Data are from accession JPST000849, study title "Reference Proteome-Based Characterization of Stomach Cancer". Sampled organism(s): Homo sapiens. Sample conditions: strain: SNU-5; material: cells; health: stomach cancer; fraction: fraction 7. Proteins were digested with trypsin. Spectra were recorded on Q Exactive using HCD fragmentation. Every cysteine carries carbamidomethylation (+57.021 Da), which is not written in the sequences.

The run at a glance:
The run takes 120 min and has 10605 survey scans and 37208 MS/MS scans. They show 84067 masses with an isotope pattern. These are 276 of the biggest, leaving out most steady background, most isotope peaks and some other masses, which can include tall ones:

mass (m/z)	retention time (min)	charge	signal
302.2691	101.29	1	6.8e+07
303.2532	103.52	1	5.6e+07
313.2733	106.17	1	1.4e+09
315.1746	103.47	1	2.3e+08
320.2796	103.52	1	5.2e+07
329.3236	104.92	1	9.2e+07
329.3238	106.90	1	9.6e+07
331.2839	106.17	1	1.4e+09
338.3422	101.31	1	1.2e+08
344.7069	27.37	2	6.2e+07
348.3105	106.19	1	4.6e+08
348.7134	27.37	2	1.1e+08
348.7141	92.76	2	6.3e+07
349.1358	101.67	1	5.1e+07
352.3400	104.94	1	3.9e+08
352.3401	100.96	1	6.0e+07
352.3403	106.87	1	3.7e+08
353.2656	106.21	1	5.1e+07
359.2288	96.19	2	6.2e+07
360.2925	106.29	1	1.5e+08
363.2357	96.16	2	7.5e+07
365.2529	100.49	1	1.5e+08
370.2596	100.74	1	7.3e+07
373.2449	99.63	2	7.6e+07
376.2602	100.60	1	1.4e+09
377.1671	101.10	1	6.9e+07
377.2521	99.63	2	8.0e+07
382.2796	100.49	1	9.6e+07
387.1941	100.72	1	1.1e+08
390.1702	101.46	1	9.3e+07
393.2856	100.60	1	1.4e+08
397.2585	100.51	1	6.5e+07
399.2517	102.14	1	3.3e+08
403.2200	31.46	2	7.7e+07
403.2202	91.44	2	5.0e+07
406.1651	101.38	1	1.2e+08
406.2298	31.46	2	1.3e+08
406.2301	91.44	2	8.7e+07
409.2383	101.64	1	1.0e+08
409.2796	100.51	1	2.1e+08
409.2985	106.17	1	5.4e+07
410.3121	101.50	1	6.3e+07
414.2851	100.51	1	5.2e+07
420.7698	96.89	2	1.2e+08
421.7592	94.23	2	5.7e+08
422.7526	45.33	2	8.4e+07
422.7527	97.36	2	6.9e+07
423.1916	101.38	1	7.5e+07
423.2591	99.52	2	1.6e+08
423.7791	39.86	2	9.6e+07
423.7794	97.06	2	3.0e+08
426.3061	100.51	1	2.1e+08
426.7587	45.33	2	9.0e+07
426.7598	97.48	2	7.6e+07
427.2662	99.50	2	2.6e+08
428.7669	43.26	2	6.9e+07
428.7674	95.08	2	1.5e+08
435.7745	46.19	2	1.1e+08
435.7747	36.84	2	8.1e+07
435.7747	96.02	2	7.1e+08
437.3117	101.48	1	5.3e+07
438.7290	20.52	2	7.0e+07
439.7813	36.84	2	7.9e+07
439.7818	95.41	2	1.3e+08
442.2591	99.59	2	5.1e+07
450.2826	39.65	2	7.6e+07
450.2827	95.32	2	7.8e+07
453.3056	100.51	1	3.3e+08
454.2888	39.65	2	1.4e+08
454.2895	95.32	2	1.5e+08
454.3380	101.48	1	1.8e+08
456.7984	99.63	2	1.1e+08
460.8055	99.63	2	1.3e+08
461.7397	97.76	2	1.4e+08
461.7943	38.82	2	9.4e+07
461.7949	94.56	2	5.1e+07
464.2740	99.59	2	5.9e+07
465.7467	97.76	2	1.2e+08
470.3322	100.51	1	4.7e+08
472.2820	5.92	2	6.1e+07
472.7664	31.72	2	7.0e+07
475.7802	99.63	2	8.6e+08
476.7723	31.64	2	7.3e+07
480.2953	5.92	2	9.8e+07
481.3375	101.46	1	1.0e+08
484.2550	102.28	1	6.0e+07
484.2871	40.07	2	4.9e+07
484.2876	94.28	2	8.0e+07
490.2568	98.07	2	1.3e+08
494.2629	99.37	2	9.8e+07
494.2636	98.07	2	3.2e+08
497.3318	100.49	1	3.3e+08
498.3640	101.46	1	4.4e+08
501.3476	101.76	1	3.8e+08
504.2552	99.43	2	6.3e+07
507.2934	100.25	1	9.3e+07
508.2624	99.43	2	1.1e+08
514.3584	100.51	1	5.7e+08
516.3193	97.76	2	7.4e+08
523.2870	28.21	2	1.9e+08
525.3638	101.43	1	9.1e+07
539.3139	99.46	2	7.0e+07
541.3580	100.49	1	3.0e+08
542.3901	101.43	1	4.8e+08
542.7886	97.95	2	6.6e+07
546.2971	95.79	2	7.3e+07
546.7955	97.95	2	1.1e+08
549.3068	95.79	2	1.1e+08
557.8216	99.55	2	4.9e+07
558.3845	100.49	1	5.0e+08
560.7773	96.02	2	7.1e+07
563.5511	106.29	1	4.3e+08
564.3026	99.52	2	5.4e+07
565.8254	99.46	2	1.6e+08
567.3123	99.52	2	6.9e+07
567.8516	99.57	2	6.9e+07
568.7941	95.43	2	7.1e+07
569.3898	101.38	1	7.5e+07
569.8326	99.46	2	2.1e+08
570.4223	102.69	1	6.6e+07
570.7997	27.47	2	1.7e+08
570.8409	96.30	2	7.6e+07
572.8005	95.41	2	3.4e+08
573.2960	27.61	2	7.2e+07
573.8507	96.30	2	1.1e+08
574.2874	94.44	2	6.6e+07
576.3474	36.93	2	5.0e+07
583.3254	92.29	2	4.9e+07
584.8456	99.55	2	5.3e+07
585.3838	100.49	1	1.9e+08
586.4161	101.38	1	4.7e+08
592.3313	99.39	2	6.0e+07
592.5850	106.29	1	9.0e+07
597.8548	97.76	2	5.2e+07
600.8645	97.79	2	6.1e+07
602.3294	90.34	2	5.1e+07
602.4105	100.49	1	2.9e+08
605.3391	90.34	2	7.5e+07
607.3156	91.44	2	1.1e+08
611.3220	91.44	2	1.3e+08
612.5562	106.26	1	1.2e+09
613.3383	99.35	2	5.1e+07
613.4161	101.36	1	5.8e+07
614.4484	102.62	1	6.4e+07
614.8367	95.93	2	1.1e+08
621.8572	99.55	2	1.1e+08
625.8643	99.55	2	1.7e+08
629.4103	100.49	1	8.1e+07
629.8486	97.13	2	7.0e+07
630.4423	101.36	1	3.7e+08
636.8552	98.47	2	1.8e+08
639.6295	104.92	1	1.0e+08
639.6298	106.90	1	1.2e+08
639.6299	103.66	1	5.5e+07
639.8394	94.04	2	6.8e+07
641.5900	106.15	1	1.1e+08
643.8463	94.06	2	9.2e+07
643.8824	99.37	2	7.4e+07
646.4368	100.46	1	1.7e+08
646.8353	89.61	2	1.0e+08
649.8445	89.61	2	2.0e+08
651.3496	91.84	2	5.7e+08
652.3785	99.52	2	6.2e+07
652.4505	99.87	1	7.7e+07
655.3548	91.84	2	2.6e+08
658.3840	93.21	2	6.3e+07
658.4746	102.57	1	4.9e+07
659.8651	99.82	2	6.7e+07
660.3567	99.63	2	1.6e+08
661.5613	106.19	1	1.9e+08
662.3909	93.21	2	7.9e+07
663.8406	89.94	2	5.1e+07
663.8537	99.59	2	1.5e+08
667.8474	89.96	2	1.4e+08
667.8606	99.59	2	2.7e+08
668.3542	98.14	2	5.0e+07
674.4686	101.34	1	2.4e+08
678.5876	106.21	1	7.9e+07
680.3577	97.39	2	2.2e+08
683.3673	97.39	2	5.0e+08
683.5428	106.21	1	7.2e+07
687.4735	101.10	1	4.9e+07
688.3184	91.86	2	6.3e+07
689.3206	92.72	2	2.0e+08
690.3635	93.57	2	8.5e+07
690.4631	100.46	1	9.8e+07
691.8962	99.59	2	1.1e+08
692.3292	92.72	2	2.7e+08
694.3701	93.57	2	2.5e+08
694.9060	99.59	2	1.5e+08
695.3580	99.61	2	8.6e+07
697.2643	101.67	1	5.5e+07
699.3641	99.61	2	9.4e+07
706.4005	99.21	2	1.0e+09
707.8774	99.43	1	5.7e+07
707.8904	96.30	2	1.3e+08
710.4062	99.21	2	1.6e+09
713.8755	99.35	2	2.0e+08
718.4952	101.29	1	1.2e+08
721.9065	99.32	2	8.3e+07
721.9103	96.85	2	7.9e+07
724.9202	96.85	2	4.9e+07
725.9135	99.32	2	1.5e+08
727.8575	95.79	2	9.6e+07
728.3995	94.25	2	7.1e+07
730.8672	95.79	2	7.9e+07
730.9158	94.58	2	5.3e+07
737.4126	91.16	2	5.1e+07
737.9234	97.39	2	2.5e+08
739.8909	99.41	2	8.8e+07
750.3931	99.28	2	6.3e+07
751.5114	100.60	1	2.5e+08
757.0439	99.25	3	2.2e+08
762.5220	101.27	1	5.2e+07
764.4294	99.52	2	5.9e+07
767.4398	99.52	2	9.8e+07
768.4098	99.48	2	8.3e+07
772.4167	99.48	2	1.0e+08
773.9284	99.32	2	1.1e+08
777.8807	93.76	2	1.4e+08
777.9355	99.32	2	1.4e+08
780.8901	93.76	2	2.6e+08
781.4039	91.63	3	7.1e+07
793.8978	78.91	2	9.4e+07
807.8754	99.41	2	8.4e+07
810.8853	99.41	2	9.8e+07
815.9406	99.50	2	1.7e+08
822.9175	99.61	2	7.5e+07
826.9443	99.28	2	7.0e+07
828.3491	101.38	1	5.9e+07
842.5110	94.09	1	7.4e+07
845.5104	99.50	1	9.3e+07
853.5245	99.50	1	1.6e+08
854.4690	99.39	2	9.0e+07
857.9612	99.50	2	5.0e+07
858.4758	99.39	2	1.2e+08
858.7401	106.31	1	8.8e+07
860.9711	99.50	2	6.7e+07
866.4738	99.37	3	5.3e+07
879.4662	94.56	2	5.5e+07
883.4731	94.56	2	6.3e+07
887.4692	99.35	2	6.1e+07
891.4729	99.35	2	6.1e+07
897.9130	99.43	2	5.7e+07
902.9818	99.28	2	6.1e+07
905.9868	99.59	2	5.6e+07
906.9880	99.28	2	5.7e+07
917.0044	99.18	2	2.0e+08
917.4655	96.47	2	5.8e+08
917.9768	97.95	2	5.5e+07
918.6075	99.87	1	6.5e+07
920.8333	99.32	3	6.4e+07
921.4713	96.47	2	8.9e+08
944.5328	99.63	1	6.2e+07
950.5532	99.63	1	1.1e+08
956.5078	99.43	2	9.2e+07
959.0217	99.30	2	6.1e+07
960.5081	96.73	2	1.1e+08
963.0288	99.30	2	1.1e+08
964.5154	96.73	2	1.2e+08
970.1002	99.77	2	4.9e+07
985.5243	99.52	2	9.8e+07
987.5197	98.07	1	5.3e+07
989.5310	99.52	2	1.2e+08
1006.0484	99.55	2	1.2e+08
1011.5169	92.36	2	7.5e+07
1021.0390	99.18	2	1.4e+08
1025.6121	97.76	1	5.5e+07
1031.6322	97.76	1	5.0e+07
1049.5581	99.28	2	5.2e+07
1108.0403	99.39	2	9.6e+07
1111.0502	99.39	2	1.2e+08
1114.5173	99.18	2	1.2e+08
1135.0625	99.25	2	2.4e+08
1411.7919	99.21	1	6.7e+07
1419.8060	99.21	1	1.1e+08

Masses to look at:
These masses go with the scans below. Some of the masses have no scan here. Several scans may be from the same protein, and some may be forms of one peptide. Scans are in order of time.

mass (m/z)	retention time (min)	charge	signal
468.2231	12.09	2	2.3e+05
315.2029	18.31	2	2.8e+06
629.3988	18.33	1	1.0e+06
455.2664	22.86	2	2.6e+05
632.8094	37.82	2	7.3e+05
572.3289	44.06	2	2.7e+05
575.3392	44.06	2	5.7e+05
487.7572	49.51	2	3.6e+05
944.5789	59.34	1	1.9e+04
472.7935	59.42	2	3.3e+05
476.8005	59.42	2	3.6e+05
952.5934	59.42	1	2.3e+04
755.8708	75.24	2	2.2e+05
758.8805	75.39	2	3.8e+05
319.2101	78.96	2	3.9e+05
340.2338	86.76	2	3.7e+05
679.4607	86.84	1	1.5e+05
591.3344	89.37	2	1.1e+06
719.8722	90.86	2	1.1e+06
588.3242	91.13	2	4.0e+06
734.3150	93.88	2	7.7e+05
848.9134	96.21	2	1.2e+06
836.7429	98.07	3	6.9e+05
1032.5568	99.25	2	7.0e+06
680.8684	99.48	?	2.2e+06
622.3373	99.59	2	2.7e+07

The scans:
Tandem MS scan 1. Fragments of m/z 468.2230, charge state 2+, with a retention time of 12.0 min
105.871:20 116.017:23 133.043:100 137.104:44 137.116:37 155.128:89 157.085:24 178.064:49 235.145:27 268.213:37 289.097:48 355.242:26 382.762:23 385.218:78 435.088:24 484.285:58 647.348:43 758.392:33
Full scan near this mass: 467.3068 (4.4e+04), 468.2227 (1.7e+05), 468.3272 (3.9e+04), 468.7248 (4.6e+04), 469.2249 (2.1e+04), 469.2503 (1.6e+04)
What it could be:
1. CQYVTEK(+8) (very strong, 99%)
From: Fructose-bisphosphate aldolase A (ALDOA, P04075) (or a close relative)
Ion assignments: a1 = 133.043, y1-H2O = 137.116, y1 = 155.128, b2 = 289.097, y3 = 385.218, y4 = 484.285, y5 = 647.348, y6-NH3 = 758.392

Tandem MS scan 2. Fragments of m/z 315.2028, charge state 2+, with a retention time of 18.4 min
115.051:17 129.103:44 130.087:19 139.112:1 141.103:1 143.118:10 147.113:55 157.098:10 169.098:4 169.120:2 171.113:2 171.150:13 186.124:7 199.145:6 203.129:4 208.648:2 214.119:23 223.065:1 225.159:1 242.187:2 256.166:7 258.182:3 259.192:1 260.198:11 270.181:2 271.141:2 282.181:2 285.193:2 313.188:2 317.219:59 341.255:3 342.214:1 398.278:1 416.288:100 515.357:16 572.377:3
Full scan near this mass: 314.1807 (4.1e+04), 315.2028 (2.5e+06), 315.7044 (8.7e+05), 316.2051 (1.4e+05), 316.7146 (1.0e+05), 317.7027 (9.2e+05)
What it could be:
1. GGVVGIK (very strong, 99%)
From: Fructose-bisphosphate aldolase A (ALDOA, P04075)
Ion assignments: b2 = 115.051, y1-H2O = 129.103, y1-NH3 = 130.087, internal GI-CO = 143.118, y1 = 147.113, internal GV = 157.098, internal GI = 171.113, internal VV-CO = 171.150, a3 = 186.124, internal VV = 199.145, y4²⁺ = 208.648, b3 = 214.119, y2-H2O = 242.187, internal GVV = 256.166, y5²⁺ = 258.182, y2 = 260.198, internal VGI = 270.181, a4 = 285.193, b4 = 313.188, y3 = 317.219, y4-H2O = 398.278, y4 = 416.288, y5 = 515.357, y6 = 572.377

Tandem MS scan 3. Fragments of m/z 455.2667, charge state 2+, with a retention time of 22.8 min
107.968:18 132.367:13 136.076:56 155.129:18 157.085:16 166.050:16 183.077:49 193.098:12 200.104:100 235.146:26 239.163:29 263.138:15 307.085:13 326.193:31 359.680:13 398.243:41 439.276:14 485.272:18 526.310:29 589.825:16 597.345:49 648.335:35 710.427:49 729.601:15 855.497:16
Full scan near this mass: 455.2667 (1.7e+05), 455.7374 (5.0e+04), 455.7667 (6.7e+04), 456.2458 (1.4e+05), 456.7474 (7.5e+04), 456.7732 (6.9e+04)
What it could be:
1. AQLASLNGK(+8) (very strong, 99%)
From: Deoxycytidine kinase (DCK, P27707)
Ion assignments: y1 = 155.129, b2-NH3 = 183.077, b2 = 200.104, y3 = 326.193, y4 = 439.276, y5 = 526.310, y6 = 597.345, y7 = 710.427

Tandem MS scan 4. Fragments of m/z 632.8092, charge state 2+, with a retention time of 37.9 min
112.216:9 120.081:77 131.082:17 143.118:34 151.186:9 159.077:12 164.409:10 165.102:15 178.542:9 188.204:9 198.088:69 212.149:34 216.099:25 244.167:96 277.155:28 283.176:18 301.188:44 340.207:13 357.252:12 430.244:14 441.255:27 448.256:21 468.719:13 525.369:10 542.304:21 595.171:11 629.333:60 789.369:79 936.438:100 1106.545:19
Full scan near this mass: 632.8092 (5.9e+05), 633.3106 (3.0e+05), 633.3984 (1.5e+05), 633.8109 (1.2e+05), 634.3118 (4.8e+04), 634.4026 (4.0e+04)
What it could be:
1. GTGLFCSTTQGK(+8) (very strong, 99%)
From: Alpha-mannosidase 2 (MAN2A1, Q16706)
Ion assignments: imm. F = 120.081, a2 = 131.082, b2 = 159.077, b3-H2O = 198.088, y2 = 212.149, b3 = 216.099, y3 = 340.207, y4 = 441.255, y8²⁺ = 468.719, y5 = 542.304, y6 = 629.333, y7 = 789.369, y8 = 936.438, y10 = 1106.545

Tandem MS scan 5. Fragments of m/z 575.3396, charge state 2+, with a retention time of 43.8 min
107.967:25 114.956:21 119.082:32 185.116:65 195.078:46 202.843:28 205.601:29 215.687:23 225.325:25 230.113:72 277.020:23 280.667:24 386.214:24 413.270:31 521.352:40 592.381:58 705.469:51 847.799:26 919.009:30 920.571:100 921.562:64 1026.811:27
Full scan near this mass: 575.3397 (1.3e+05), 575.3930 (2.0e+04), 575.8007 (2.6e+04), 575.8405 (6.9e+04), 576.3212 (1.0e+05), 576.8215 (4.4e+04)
What it could be:
1. TQSQLAVQIR(+6) (strong, 85%)
From: Serine protease HTRA2, mitochondrial (HTRA2, O43464)
Ion assignments: b2 = 230.113, y4 = 521.352, y5 = 592.381, y6 = 705.469, y8 = 920.571

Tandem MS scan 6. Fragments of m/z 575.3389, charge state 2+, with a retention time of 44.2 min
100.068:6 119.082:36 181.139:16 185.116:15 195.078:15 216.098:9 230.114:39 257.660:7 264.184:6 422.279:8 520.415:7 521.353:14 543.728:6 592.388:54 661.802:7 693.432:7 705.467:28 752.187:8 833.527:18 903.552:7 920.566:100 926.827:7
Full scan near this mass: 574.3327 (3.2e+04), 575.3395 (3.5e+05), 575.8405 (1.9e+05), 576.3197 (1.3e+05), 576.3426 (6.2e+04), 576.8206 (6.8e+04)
The same precursor as scan 5 and at about the same time. Recurring here: scan 5's b2, y4, y5, y6 and y8.
What it could be:
1. TQSQLAVQIR(+6) (very strong, 99%)
From: Serine protease HTRA2, mitochondrial (HTRA2, O43464)
Ion assignments: y1 = 181.139, internal QS = 216.098, b2 = 230.114, y3 = 422.279, y4 = 521.353, y5 = 592.388, y6 = 705.467, y7 = 833.527, y8-NH3 = 903.552, y8 = 920.566

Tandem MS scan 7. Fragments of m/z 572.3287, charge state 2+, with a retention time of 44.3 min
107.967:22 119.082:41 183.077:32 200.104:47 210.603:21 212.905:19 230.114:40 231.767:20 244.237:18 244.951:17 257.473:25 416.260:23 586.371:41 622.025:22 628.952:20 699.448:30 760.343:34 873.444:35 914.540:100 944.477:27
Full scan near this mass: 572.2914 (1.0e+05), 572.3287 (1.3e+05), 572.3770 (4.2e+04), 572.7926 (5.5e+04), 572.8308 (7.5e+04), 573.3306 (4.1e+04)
Compared with scan 6, this peptide measures about 6.02 Da lighter. The peaks in common include that scan's b2. Moved by the same mass: scan 6's y3 to 416.260, y5 to 586.371, y6 to 699.448, y8 to 914.540.
What it could be:
1. TQSQLAVQIR (strong, 90%)
From: Serine protease HTRA2, mitochondrial (HTRA2, O43464)
Ion assignments: b2 = 230.114, y3 = 416.260, y5 = 586.371, y6 = 699.448, y8 = 914.540

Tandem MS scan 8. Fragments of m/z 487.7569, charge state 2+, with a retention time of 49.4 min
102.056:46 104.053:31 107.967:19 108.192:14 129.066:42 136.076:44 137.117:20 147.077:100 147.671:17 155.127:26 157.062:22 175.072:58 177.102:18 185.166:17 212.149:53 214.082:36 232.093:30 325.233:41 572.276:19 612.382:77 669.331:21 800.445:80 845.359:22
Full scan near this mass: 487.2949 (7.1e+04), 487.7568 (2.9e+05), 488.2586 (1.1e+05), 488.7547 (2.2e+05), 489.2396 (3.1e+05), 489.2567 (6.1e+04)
What it could be:
1. SSGMSSLLGK(+8) (very strong, 99%)
From: Craniofacial development protein 1 (CFDP1, Q9UEE9)
Ion assignments: imm. M = 104.053, y1-H2O = 137.117, a2 = 147.077, y1 = 155.127, b2-H2O = 157.062, b2 = 175.072, y2 = 212.149, b3-H2O = 214.082, b3 = 232.093, y3 = 325.233, y6 = 612.382, y8 = 800.445

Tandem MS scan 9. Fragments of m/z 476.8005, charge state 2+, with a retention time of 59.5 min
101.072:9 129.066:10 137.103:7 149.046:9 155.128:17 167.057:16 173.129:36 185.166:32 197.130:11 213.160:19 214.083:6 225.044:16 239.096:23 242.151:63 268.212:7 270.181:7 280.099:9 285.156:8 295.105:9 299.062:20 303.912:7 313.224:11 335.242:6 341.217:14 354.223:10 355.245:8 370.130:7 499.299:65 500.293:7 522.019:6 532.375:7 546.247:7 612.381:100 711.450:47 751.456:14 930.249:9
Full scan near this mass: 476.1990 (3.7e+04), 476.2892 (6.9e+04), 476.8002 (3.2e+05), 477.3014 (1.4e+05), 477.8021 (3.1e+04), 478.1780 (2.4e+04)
What it could be:
1. GALVLGSSLK(+8) (very strong, 99%)
From: Glycogenin-1 (GYG1, P46976)
Ion assignments: a2 = 101.072, b2 = 129.066, y1 = 155.128, internal LV-CO = 185.166, internal LV = 213.160, b3 = 242.151, y2 = 268.212, internal VLG = 270.181, a4 = 313.224, b4 = 341.217, y3 = 355.245, y5 = 499.299, y6 = 612.381, y7 = 711.450

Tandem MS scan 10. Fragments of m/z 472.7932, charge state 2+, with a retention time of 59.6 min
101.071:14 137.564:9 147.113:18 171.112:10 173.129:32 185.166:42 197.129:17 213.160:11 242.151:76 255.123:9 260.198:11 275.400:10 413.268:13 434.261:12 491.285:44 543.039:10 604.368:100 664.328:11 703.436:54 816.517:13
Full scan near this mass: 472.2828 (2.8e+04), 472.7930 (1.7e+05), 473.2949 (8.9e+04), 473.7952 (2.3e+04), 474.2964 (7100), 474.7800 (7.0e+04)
Against scan 9, the neutral mass is about 8.01 Da lighter. Recurring here: scan 9's b3. Moved by the same mass: scan 9's y1 to 147.113, y2 to 260.198, y5 to 491.285, y6 to 604.368, y7 to 703.436.
What it could be:
1. GALVLGSSLK (very strong, 99%)
From: Glycogenin-1 (GYG1, P46976)
Ion assignments: a2 = 101.071, y1 = 147.113, internal LG = 171.112, internal LV-CO = 185.166, internal LV = 213.160, b3 = 242.151, y2 = 260.198, y4 = 434.261, y5 = 491.285, y6 = 604.368, y7 = 703.436, y8 = 816.517

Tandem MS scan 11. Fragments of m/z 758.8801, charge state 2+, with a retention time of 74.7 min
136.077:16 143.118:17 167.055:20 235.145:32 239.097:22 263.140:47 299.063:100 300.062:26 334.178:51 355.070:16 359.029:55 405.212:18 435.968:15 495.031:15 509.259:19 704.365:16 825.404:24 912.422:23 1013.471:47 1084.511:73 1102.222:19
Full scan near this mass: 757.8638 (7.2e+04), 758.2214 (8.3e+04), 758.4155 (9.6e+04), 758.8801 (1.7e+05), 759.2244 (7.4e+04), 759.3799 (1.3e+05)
What it could be:
1. VYAVATSTNTPCAR(+6) (very strong, 99%)
From: Cleavage and polyadenylation specificity factor subunit 1 (CPSF1, Q10570)
Ion assignments: imm. Y = 136.077, a2 = 235.145, b2 = 263.140, b3 = 334.178, internal YAVA = 405.212, y4 = 509.259, y7 = 825.404, y8 = 912.422, y9 = 1013.471, y10 = 1084.511

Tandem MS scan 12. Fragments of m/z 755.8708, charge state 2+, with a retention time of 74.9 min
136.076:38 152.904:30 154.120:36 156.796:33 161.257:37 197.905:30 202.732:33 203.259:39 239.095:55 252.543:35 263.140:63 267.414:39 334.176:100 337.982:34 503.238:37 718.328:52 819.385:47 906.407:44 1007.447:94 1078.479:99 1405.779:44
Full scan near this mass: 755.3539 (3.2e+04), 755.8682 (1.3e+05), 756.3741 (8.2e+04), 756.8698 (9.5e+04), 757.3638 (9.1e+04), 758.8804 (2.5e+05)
Relative to scan 11, this peptide measures about 6.02 Da lighter. The peaks in common include that scan's b2 and b3. Moved by the same mass: scan 11's y4 to 503.238, y7 to 819.385, y8 to 906.407, y9 to 1007.447, y10 to 1078.479.
What it could be:
1. VYAVATSTNTPCAR (very strong, 99%)
From: Cleavage and polyadenylation specificity factor subunit 1 (CPSF1, Q10570)
Ion assignments: imm. Y = 136.076, b2 = 263.140, b3 = 334.176, y4 = 503.238, y6 = 718.328, y7 = 819.385, y8 = 906.407, y9 = 1007.447, y10 = 1078.479

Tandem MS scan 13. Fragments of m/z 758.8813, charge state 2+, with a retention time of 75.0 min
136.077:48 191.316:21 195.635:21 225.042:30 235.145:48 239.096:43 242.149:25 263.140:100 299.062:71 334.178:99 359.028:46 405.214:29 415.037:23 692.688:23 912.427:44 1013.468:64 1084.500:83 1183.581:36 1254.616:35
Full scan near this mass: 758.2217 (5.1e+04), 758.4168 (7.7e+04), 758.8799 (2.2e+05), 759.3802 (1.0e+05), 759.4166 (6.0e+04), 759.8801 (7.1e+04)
The same precursor as scan 11 and at about the same time. The peaks in common include that scan's b2, b3, y8, y9 and y10.
What it could be:
1. VYAVATSTNTPCAR(+6) (strong, 90%)
From: Cleavage and polyadenylation specificity factor subunit 1 (CPSF1, Q10570)
Ion assignments: imm. Y = 136.077, a2 = 235.145, internal AVA = 242.149, b2 = 263.140, b3 = 334.178, internal YAVA = 405.214, y8 = 912.427, y9 = 1013.468, y10 = 1084.500, y11 = 1183.581, y12 = 1254.616

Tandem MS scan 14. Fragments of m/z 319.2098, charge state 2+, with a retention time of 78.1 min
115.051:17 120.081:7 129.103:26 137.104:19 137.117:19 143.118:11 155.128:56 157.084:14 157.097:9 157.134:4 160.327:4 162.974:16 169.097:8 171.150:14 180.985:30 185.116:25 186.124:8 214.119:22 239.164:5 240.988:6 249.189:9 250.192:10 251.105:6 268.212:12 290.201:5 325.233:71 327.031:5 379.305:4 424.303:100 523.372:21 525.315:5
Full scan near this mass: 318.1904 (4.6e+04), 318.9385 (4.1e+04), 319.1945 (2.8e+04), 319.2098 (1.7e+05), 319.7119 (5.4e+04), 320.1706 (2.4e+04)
Relative to scan 2, this peptide measures about 8.01 Da heavier. The peaks in common include that scan's b2 and b3. Moved by the same mass: that scan's y1 to 155.128, y2 to 268.212, y3 to 325.233, y4 to 424.303, y5 to 523.372.
What it could be:
1. GGVVGIK(+8) (very strong, 99%)
From: Fructose-bisphosphate aldolase A (ALDOA, P04075)
Ion assignments: b2 = 115.051, internal GV-CO = 129.103, y1-H2O = 137.117, y1 = 155.128, internal GV = 157.097, a3 = 186.124, b3 = 214.119, y2 = 268.212, y3 = 325.233, y4 = 424.303, y5 = 523.372

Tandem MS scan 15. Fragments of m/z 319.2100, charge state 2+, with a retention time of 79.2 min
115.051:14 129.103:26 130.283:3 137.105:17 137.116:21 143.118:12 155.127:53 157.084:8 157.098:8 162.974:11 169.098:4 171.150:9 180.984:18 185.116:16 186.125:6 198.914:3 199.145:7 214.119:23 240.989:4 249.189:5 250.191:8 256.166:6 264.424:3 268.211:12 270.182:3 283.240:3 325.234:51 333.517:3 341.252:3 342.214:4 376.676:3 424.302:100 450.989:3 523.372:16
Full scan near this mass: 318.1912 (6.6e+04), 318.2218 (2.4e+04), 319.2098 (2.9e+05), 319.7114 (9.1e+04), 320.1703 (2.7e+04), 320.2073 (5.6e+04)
Same precursor as scan 14. Recurring here: scan 14's b2, b3, y1, y2, y3, y4 and y5.
What it could be:
1. GGVVGIK(+8) (very strong, 99%)
From: Fructose-bisphosphate aldolase A (ALDOA, P04075)
Ion assignments: b2 = 115.051, internal GV-CO = 129.103, y1-H2O = 137.116, y1 = 155.127, internal GV = 157.098, internal VV-CO = 171.150, a3 = 186.125, internal VV = 199.145, b3 = 214.119, internal GVV = 256.166, y2 = 268.211, internal VGI = 270.182, y3 = 325.234, y4 = 424.302, y5 = 523.372

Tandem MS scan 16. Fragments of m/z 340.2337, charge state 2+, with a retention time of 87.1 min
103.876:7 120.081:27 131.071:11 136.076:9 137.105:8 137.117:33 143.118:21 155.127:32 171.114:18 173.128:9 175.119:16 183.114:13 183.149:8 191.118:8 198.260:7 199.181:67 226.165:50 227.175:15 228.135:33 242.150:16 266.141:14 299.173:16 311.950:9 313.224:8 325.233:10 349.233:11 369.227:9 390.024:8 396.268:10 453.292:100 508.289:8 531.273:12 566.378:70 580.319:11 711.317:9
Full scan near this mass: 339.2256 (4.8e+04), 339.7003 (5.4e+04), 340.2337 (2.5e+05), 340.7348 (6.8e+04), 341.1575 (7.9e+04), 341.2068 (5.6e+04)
What it could be:
1. ILGAVAK(+8) (strong, 85%)
2. IIGAVAK(+8) (very weak, 10%)
From: Vinculin (VCL, P18206) (or a close relative)
Ion assignments for the leading candidate: y1-H2O = 137.117, internal LG-CO = 143.118, y1 = 155.127, internal LG = 171.114, a2 = 199.181, y2 = 226.165, b2 = 227.175, internal GAV = 228.135, internal LGA = 242.150, internal GAVA = 299.173, y3 = 325.233, y4 = 396.268, y5 = 453.292, y6 = 566.378

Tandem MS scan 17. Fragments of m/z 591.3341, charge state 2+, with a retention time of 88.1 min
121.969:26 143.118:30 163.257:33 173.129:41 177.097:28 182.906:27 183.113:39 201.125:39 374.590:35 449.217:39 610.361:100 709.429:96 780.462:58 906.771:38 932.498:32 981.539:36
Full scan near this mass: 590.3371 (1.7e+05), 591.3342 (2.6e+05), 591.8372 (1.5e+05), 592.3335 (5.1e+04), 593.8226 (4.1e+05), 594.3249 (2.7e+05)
What it could be:
1. LSSNAVSQITR(+6) (strong, 90%)
From: ATP-dependent RNA helicase DDX50 (DDX50, Q9BQ39)
Ion assignments: a2 = 173.129, b2-H2O = 183.113, b2 = 201.125, y5 = 610.361, y6 = 709.429, y7 = 780.462, y9 = 981.539

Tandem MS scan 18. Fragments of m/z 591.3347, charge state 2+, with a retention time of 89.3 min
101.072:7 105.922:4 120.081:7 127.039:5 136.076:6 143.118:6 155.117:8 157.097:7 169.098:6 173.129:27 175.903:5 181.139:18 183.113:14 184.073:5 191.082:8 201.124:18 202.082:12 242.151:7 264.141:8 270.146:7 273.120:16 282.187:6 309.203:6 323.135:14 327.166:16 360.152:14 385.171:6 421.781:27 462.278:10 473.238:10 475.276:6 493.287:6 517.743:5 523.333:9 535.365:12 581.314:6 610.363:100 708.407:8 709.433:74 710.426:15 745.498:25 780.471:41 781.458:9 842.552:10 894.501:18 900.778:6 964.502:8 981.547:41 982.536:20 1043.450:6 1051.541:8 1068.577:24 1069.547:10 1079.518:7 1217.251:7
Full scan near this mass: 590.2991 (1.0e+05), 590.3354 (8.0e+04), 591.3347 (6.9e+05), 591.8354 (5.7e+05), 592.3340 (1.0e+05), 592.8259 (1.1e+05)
The same precursor as scan 17. Shared peaks include that scan's b2, y5, y6, y7 and y9.
What it could be:
1. LSSNAVSQITR(+6) (very strong, 99%)
From: ATP-dependent RNA helicase DDX50 (DDX50, Q9BQ39)
Ion assignments: imm. Q = 101.072, a2 = 173.129, y1 = 181.139, b2-H2O = 183.113, internal SN-H2O = 184.073, b2 = 201.124, internal SN = 202.082, internal QI = 242.151, b3-H2O = 270.146, internal SNA = 273.120, y2 = 282.187, internal SSNA = 360.152, b4-NH3 = 385.171, b5 = 473.238, y4 = 523.333, y5 = 610.363, y6 = 709.433, y7 = 780.471, y8 = 894.501, y9 = 981.547, y10-NH3 = 1051.541, y10 = 1068.577

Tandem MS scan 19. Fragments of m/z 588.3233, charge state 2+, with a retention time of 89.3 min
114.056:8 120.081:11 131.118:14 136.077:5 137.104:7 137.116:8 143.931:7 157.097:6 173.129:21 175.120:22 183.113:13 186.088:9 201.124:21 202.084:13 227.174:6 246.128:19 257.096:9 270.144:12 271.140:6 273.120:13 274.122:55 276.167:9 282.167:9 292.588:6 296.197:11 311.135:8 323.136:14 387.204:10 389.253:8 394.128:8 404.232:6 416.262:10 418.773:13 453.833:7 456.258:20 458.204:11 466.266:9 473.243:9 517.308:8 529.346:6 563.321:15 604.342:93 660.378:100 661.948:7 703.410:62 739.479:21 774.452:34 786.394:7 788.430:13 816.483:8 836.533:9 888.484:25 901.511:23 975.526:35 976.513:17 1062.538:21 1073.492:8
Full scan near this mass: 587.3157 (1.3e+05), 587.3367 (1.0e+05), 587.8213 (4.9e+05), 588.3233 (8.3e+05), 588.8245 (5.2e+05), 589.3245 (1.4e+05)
Against scan 17, this peptide measures about 6.02 Da lighter. The peaks in common include that scan's b2. Shifted by that mass: scan 17's y5 to 604.342, y6 to 703.410, y7 to 774.452, y9 to 975.526.
What it could be:
1. LSSNAVSQITR (very strong, 99%)
From: ATP-dependent RNA helicase DDX50 (DDX50, Q9BQ39)
Ion assignments: a2 = 173.129, y1 = 175.120, b2-H2O = 183.113, internal NA = 186.088, b2 = 201.124, internal SN = 202.084, b3-H2O = 270.144, internal SNA = 273.120, y2 = 276.167, y3 = 389.253, b5 = 473.243, y4 = 517.308, y5 = 604.342, y6 = 703.410, y7 = 774.452, y8 = 888.484, y9 = 975.526, y10 = 1062.538

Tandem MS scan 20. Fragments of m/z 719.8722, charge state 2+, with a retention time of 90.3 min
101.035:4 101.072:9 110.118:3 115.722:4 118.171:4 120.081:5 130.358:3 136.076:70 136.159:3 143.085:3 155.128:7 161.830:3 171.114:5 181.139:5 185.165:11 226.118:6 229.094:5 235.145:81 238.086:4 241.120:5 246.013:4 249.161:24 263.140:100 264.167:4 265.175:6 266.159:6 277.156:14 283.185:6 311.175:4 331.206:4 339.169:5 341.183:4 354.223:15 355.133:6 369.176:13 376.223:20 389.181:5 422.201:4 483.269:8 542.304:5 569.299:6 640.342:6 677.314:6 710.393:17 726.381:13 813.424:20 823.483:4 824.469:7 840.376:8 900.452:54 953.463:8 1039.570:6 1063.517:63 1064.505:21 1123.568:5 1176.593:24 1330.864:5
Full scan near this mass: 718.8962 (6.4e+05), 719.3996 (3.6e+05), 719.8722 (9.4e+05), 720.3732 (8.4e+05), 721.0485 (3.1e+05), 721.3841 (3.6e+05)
What it could be:
1. VYIYSSGSVEAQK(+8) (very strong, 99%)
From: Enolase-phosphatase E1 (ENOPH1, Q9UHY7)
Ion assignments: imm. Q = 101.072, imm. Y = 136.076, y1 = 155.128, a2 = 235.145, internal YI-CO = 249.161, b2 = 263.140, y2-H2O = 265.175, y2-NH3 = 266.159, internal YI = 277.156, y2 = 283.185, y3 = 354.223, b3 = 376.223, y4 = 483.269, y7 = 726.381, y8 = 813.424, y9 = 900.452, y10 = 1063.517, y11 = 1176.593

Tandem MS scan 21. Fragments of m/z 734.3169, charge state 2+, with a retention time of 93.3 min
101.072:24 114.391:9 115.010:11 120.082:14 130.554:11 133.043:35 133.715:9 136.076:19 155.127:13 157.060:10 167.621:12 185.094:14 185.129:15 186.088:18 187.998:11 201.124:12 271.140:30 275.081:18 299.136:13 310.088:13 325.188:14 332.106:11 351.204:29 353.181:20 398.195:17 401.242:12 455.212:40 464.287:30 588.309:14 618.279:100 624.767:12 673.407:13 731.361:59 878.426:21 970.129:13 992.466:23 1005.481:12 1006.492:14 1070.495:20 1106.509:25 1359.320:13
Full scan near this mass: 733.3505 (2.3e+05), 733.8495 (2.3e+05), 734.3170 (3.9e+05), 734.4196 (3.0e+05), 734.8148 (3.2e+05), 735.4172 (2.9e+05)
What it could be:
1. NSCNNFIYGGCR(+6) (very strong, 99%)
From: Kunitz-type protease inhibitor 2 (SPINT2, O43291)
Ion assignments: imm. F = 120.082, imm. C(cam) = 133.043, imm. Y = 136.076, internal GGC = 275.081, y3 = 398.195, y4 = 455.212, y5 = 618.279, y6 = 731.361, y7 = 878.426, y8 = 992.466, y9 = 1106.509

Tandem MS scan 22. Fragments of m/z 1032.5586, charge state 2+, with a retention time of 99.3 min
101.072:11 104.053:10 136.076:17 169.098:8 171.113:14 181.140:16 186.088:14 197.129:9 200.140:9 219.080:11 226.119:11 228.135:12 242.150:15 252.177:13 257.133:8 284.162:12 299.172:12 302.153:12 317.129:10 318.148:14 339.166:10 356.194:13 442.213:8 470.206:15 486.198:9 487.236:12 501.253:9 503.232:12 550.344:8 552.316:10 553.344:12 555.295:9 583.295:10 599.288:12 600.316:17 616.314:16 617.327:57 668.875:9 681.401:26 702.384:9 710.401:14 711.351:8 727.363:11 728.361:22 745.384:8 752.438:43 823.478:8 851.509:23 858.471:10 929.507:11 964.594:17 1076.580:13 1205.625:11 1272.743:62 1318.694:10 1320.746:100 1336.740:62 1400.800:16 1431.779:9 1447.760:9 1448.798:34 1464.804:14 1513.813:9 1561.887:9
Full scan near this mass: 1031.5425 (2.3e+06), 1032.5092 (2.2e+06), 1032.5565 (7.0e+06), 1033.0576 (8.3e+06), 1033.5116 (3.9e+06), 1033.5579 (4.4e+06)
What it could be:
1. VAMANIQPQM(ox)LVAGATSIAR(+6) (strong, 85%)
2. VAM(ox)ANIQPQMLVAGATSIAR(+6) (very weak, 10%)
From: Vinculin (VCL, P18206)
Ion assignments for the leading candidate: imm. Q = 101.072, imm. M = 104.053, b2 = 171.113, y1 = 181.140, internal VAG = 228.135, y2 = 252.177, internal ANI = 299.172, b3 = 302.153, internal MAN = 317.129, internal NIQ = 356.194, b5-NH3 = 470.206, b5 = 487.236, y5 = 553.344, b6-NH3 = 583.295, b6 = 600.316, y13²⁺ = 668.875, y7 = 681.401, b7-NH3 = 711.351, y8 = 752.438, y9 = 851.509, y10 = 964.594, y13-CH4SO = 1272.743, y13 = 1336.740, y14-CH4SO = 1400.800, y14-NH3 = 1447.760, y14 = 1464.804

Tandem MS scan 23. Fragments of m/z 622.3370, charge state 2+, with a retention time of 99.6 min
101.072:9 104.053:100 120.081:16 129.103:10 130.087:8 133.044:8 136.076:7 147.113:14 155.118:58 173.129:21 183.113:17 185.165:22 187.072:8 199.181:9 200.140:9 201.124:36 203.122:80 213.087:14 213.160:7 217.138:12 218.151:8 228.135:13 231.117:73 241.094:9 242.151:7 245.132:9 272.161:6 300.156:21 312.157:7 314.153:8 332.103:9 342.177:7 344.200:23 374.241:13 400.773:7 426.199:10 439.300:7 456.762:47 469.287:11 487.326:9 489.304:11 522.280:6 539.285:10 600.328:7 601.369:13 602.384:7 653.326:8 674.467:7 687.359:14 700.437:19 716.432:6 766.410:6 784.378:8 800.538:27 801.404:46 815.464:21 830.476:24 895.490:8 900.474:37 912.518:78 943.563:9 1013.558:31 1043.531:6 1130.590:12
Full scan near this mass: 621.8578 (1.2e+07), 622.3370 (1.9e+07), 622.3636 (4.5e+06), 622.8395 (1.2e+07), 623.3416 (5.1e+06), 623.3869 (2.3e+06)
What it could be:
1. VMLVNSMNTVK(+8) (strong, 95%)
From: Vinculin (VCL, P18206)
Ion assignments: imm. M = 104.053, a2 = 203.122, b2 = 231.117, b3 = 344.200, y4 = 469.287, y5 = 600.328, y6 = 687.359, y7-NH3 = 784.378, y7 = 801.404, y8 = 900.474, y9 = 1013.558
Further peaks fit a co-eluting peptide: ISMPDVNLNLK, charge 2, m/z 622.34; its peaks: y1 = 147.113, b2 = 201.124, y3 = 374.241, y4 = 487.326, y5 = 601.369, y6 = 700.437, y7 = 815.464, y8 = 912.518, y10 = 1130.590

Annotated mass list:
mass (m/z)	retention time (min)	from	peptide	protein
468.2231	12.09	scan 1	CQYVTEK(+8)	ALDOA (or a close relative)
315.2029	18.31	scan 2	GGVVGIK	ALDOA
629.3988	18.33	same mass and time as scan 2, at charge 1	GGVVGIK	ALDOA
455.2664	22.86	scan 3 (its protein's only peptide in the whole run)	AQLASLNGK(+8)	DCK (rests on one peptide)
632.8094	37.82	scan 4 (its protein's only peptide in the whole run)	GTGLFCSTTQGK(+8)	MAN2A1 (rests on one peptide)
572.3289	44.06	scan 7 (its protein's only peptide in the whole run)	TQSQLAVQIR	HTRA2 (rests on one peptide)
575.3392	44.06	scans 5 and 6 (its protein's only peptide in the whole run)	TQSQLAVQIR(+6)	HTRA2 (rests on one peptide)
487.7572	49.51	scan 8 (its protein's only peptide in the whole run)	SSGMSSLLGK(+8)	CFDP1 (rests on one peptide)
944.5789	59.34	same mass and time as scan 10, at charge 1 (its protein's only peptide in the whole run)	GALVLGSSLK	GYG1 (rests on one peptide)
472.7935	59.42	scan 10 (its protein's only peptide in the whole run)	GALVLGSSLK	GYG1 (rests on one peptide)
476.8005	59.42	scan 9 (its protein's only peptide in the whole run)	GALVLGSSLK(+8)	GYG1 (rests on one peptide)
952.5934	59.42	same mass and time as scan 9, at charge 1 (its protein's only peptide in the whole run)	GALVLGSSLK(+8)	GYG1 (rests on one peptide)
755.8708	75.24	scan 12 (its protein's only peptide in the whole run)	VYAVATSTNTPCAR	CPSF1 (rests on one peptide)
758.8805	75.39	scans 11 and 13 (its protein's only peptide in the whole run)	VYAVATSTNTPCAR(+6)	CPSF1 (rests on one peptide)
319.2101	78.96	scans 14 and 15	GGVVGIK(+8)	ALDOA
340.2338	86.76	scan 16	ILGAVAK(+8)	VCL (or a close relative)
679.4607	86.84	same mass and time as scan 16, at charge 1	ILGAVAK(+8)	VCL (or a close relative)
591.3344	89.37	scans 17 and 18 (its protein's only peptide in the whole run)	LSSNAVSQITR(+6)	DDX50 (rests on one peptide)
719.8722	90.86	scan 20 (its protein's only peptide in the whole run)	VYIYSSGSVEAQK(+8)	ENOPH1 (rests on one peptide)
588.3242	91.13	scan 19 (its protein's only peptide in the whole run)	LSSNAVSQITR	DDX50 (rests on one peptide)
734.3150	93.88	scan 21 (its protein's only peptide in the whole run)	NSCNNFIYGGCR(+6)	SPINT2 (rests on one peptide)
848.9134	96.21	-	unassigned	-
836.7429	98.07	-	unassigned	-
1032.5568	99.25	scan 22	VAMANIQPQM(ox)LVAGATSIAR(+6) (site uncertain)	VCL
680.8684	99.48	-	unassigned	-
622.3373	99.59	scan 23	VMLVNSMNTVK(+8)	VCL

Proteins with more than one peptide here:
- Scans 1, 2, 14 and 15: 2 peptides of Fructose-bisphosphate aldolase A (ALDOA, P04075). These scans cover residues 102-108 and 202-208 of its 364 residues. 1 of the peptides could also come from a close relative.
- Scans 16, 22 and 23: 3 peptides of Vinculin (VCL, P18206). These scans cover residues 189-199, 739-758 and 824-830 of its 1134 residues. 1 of the peptides could also come from a close relative.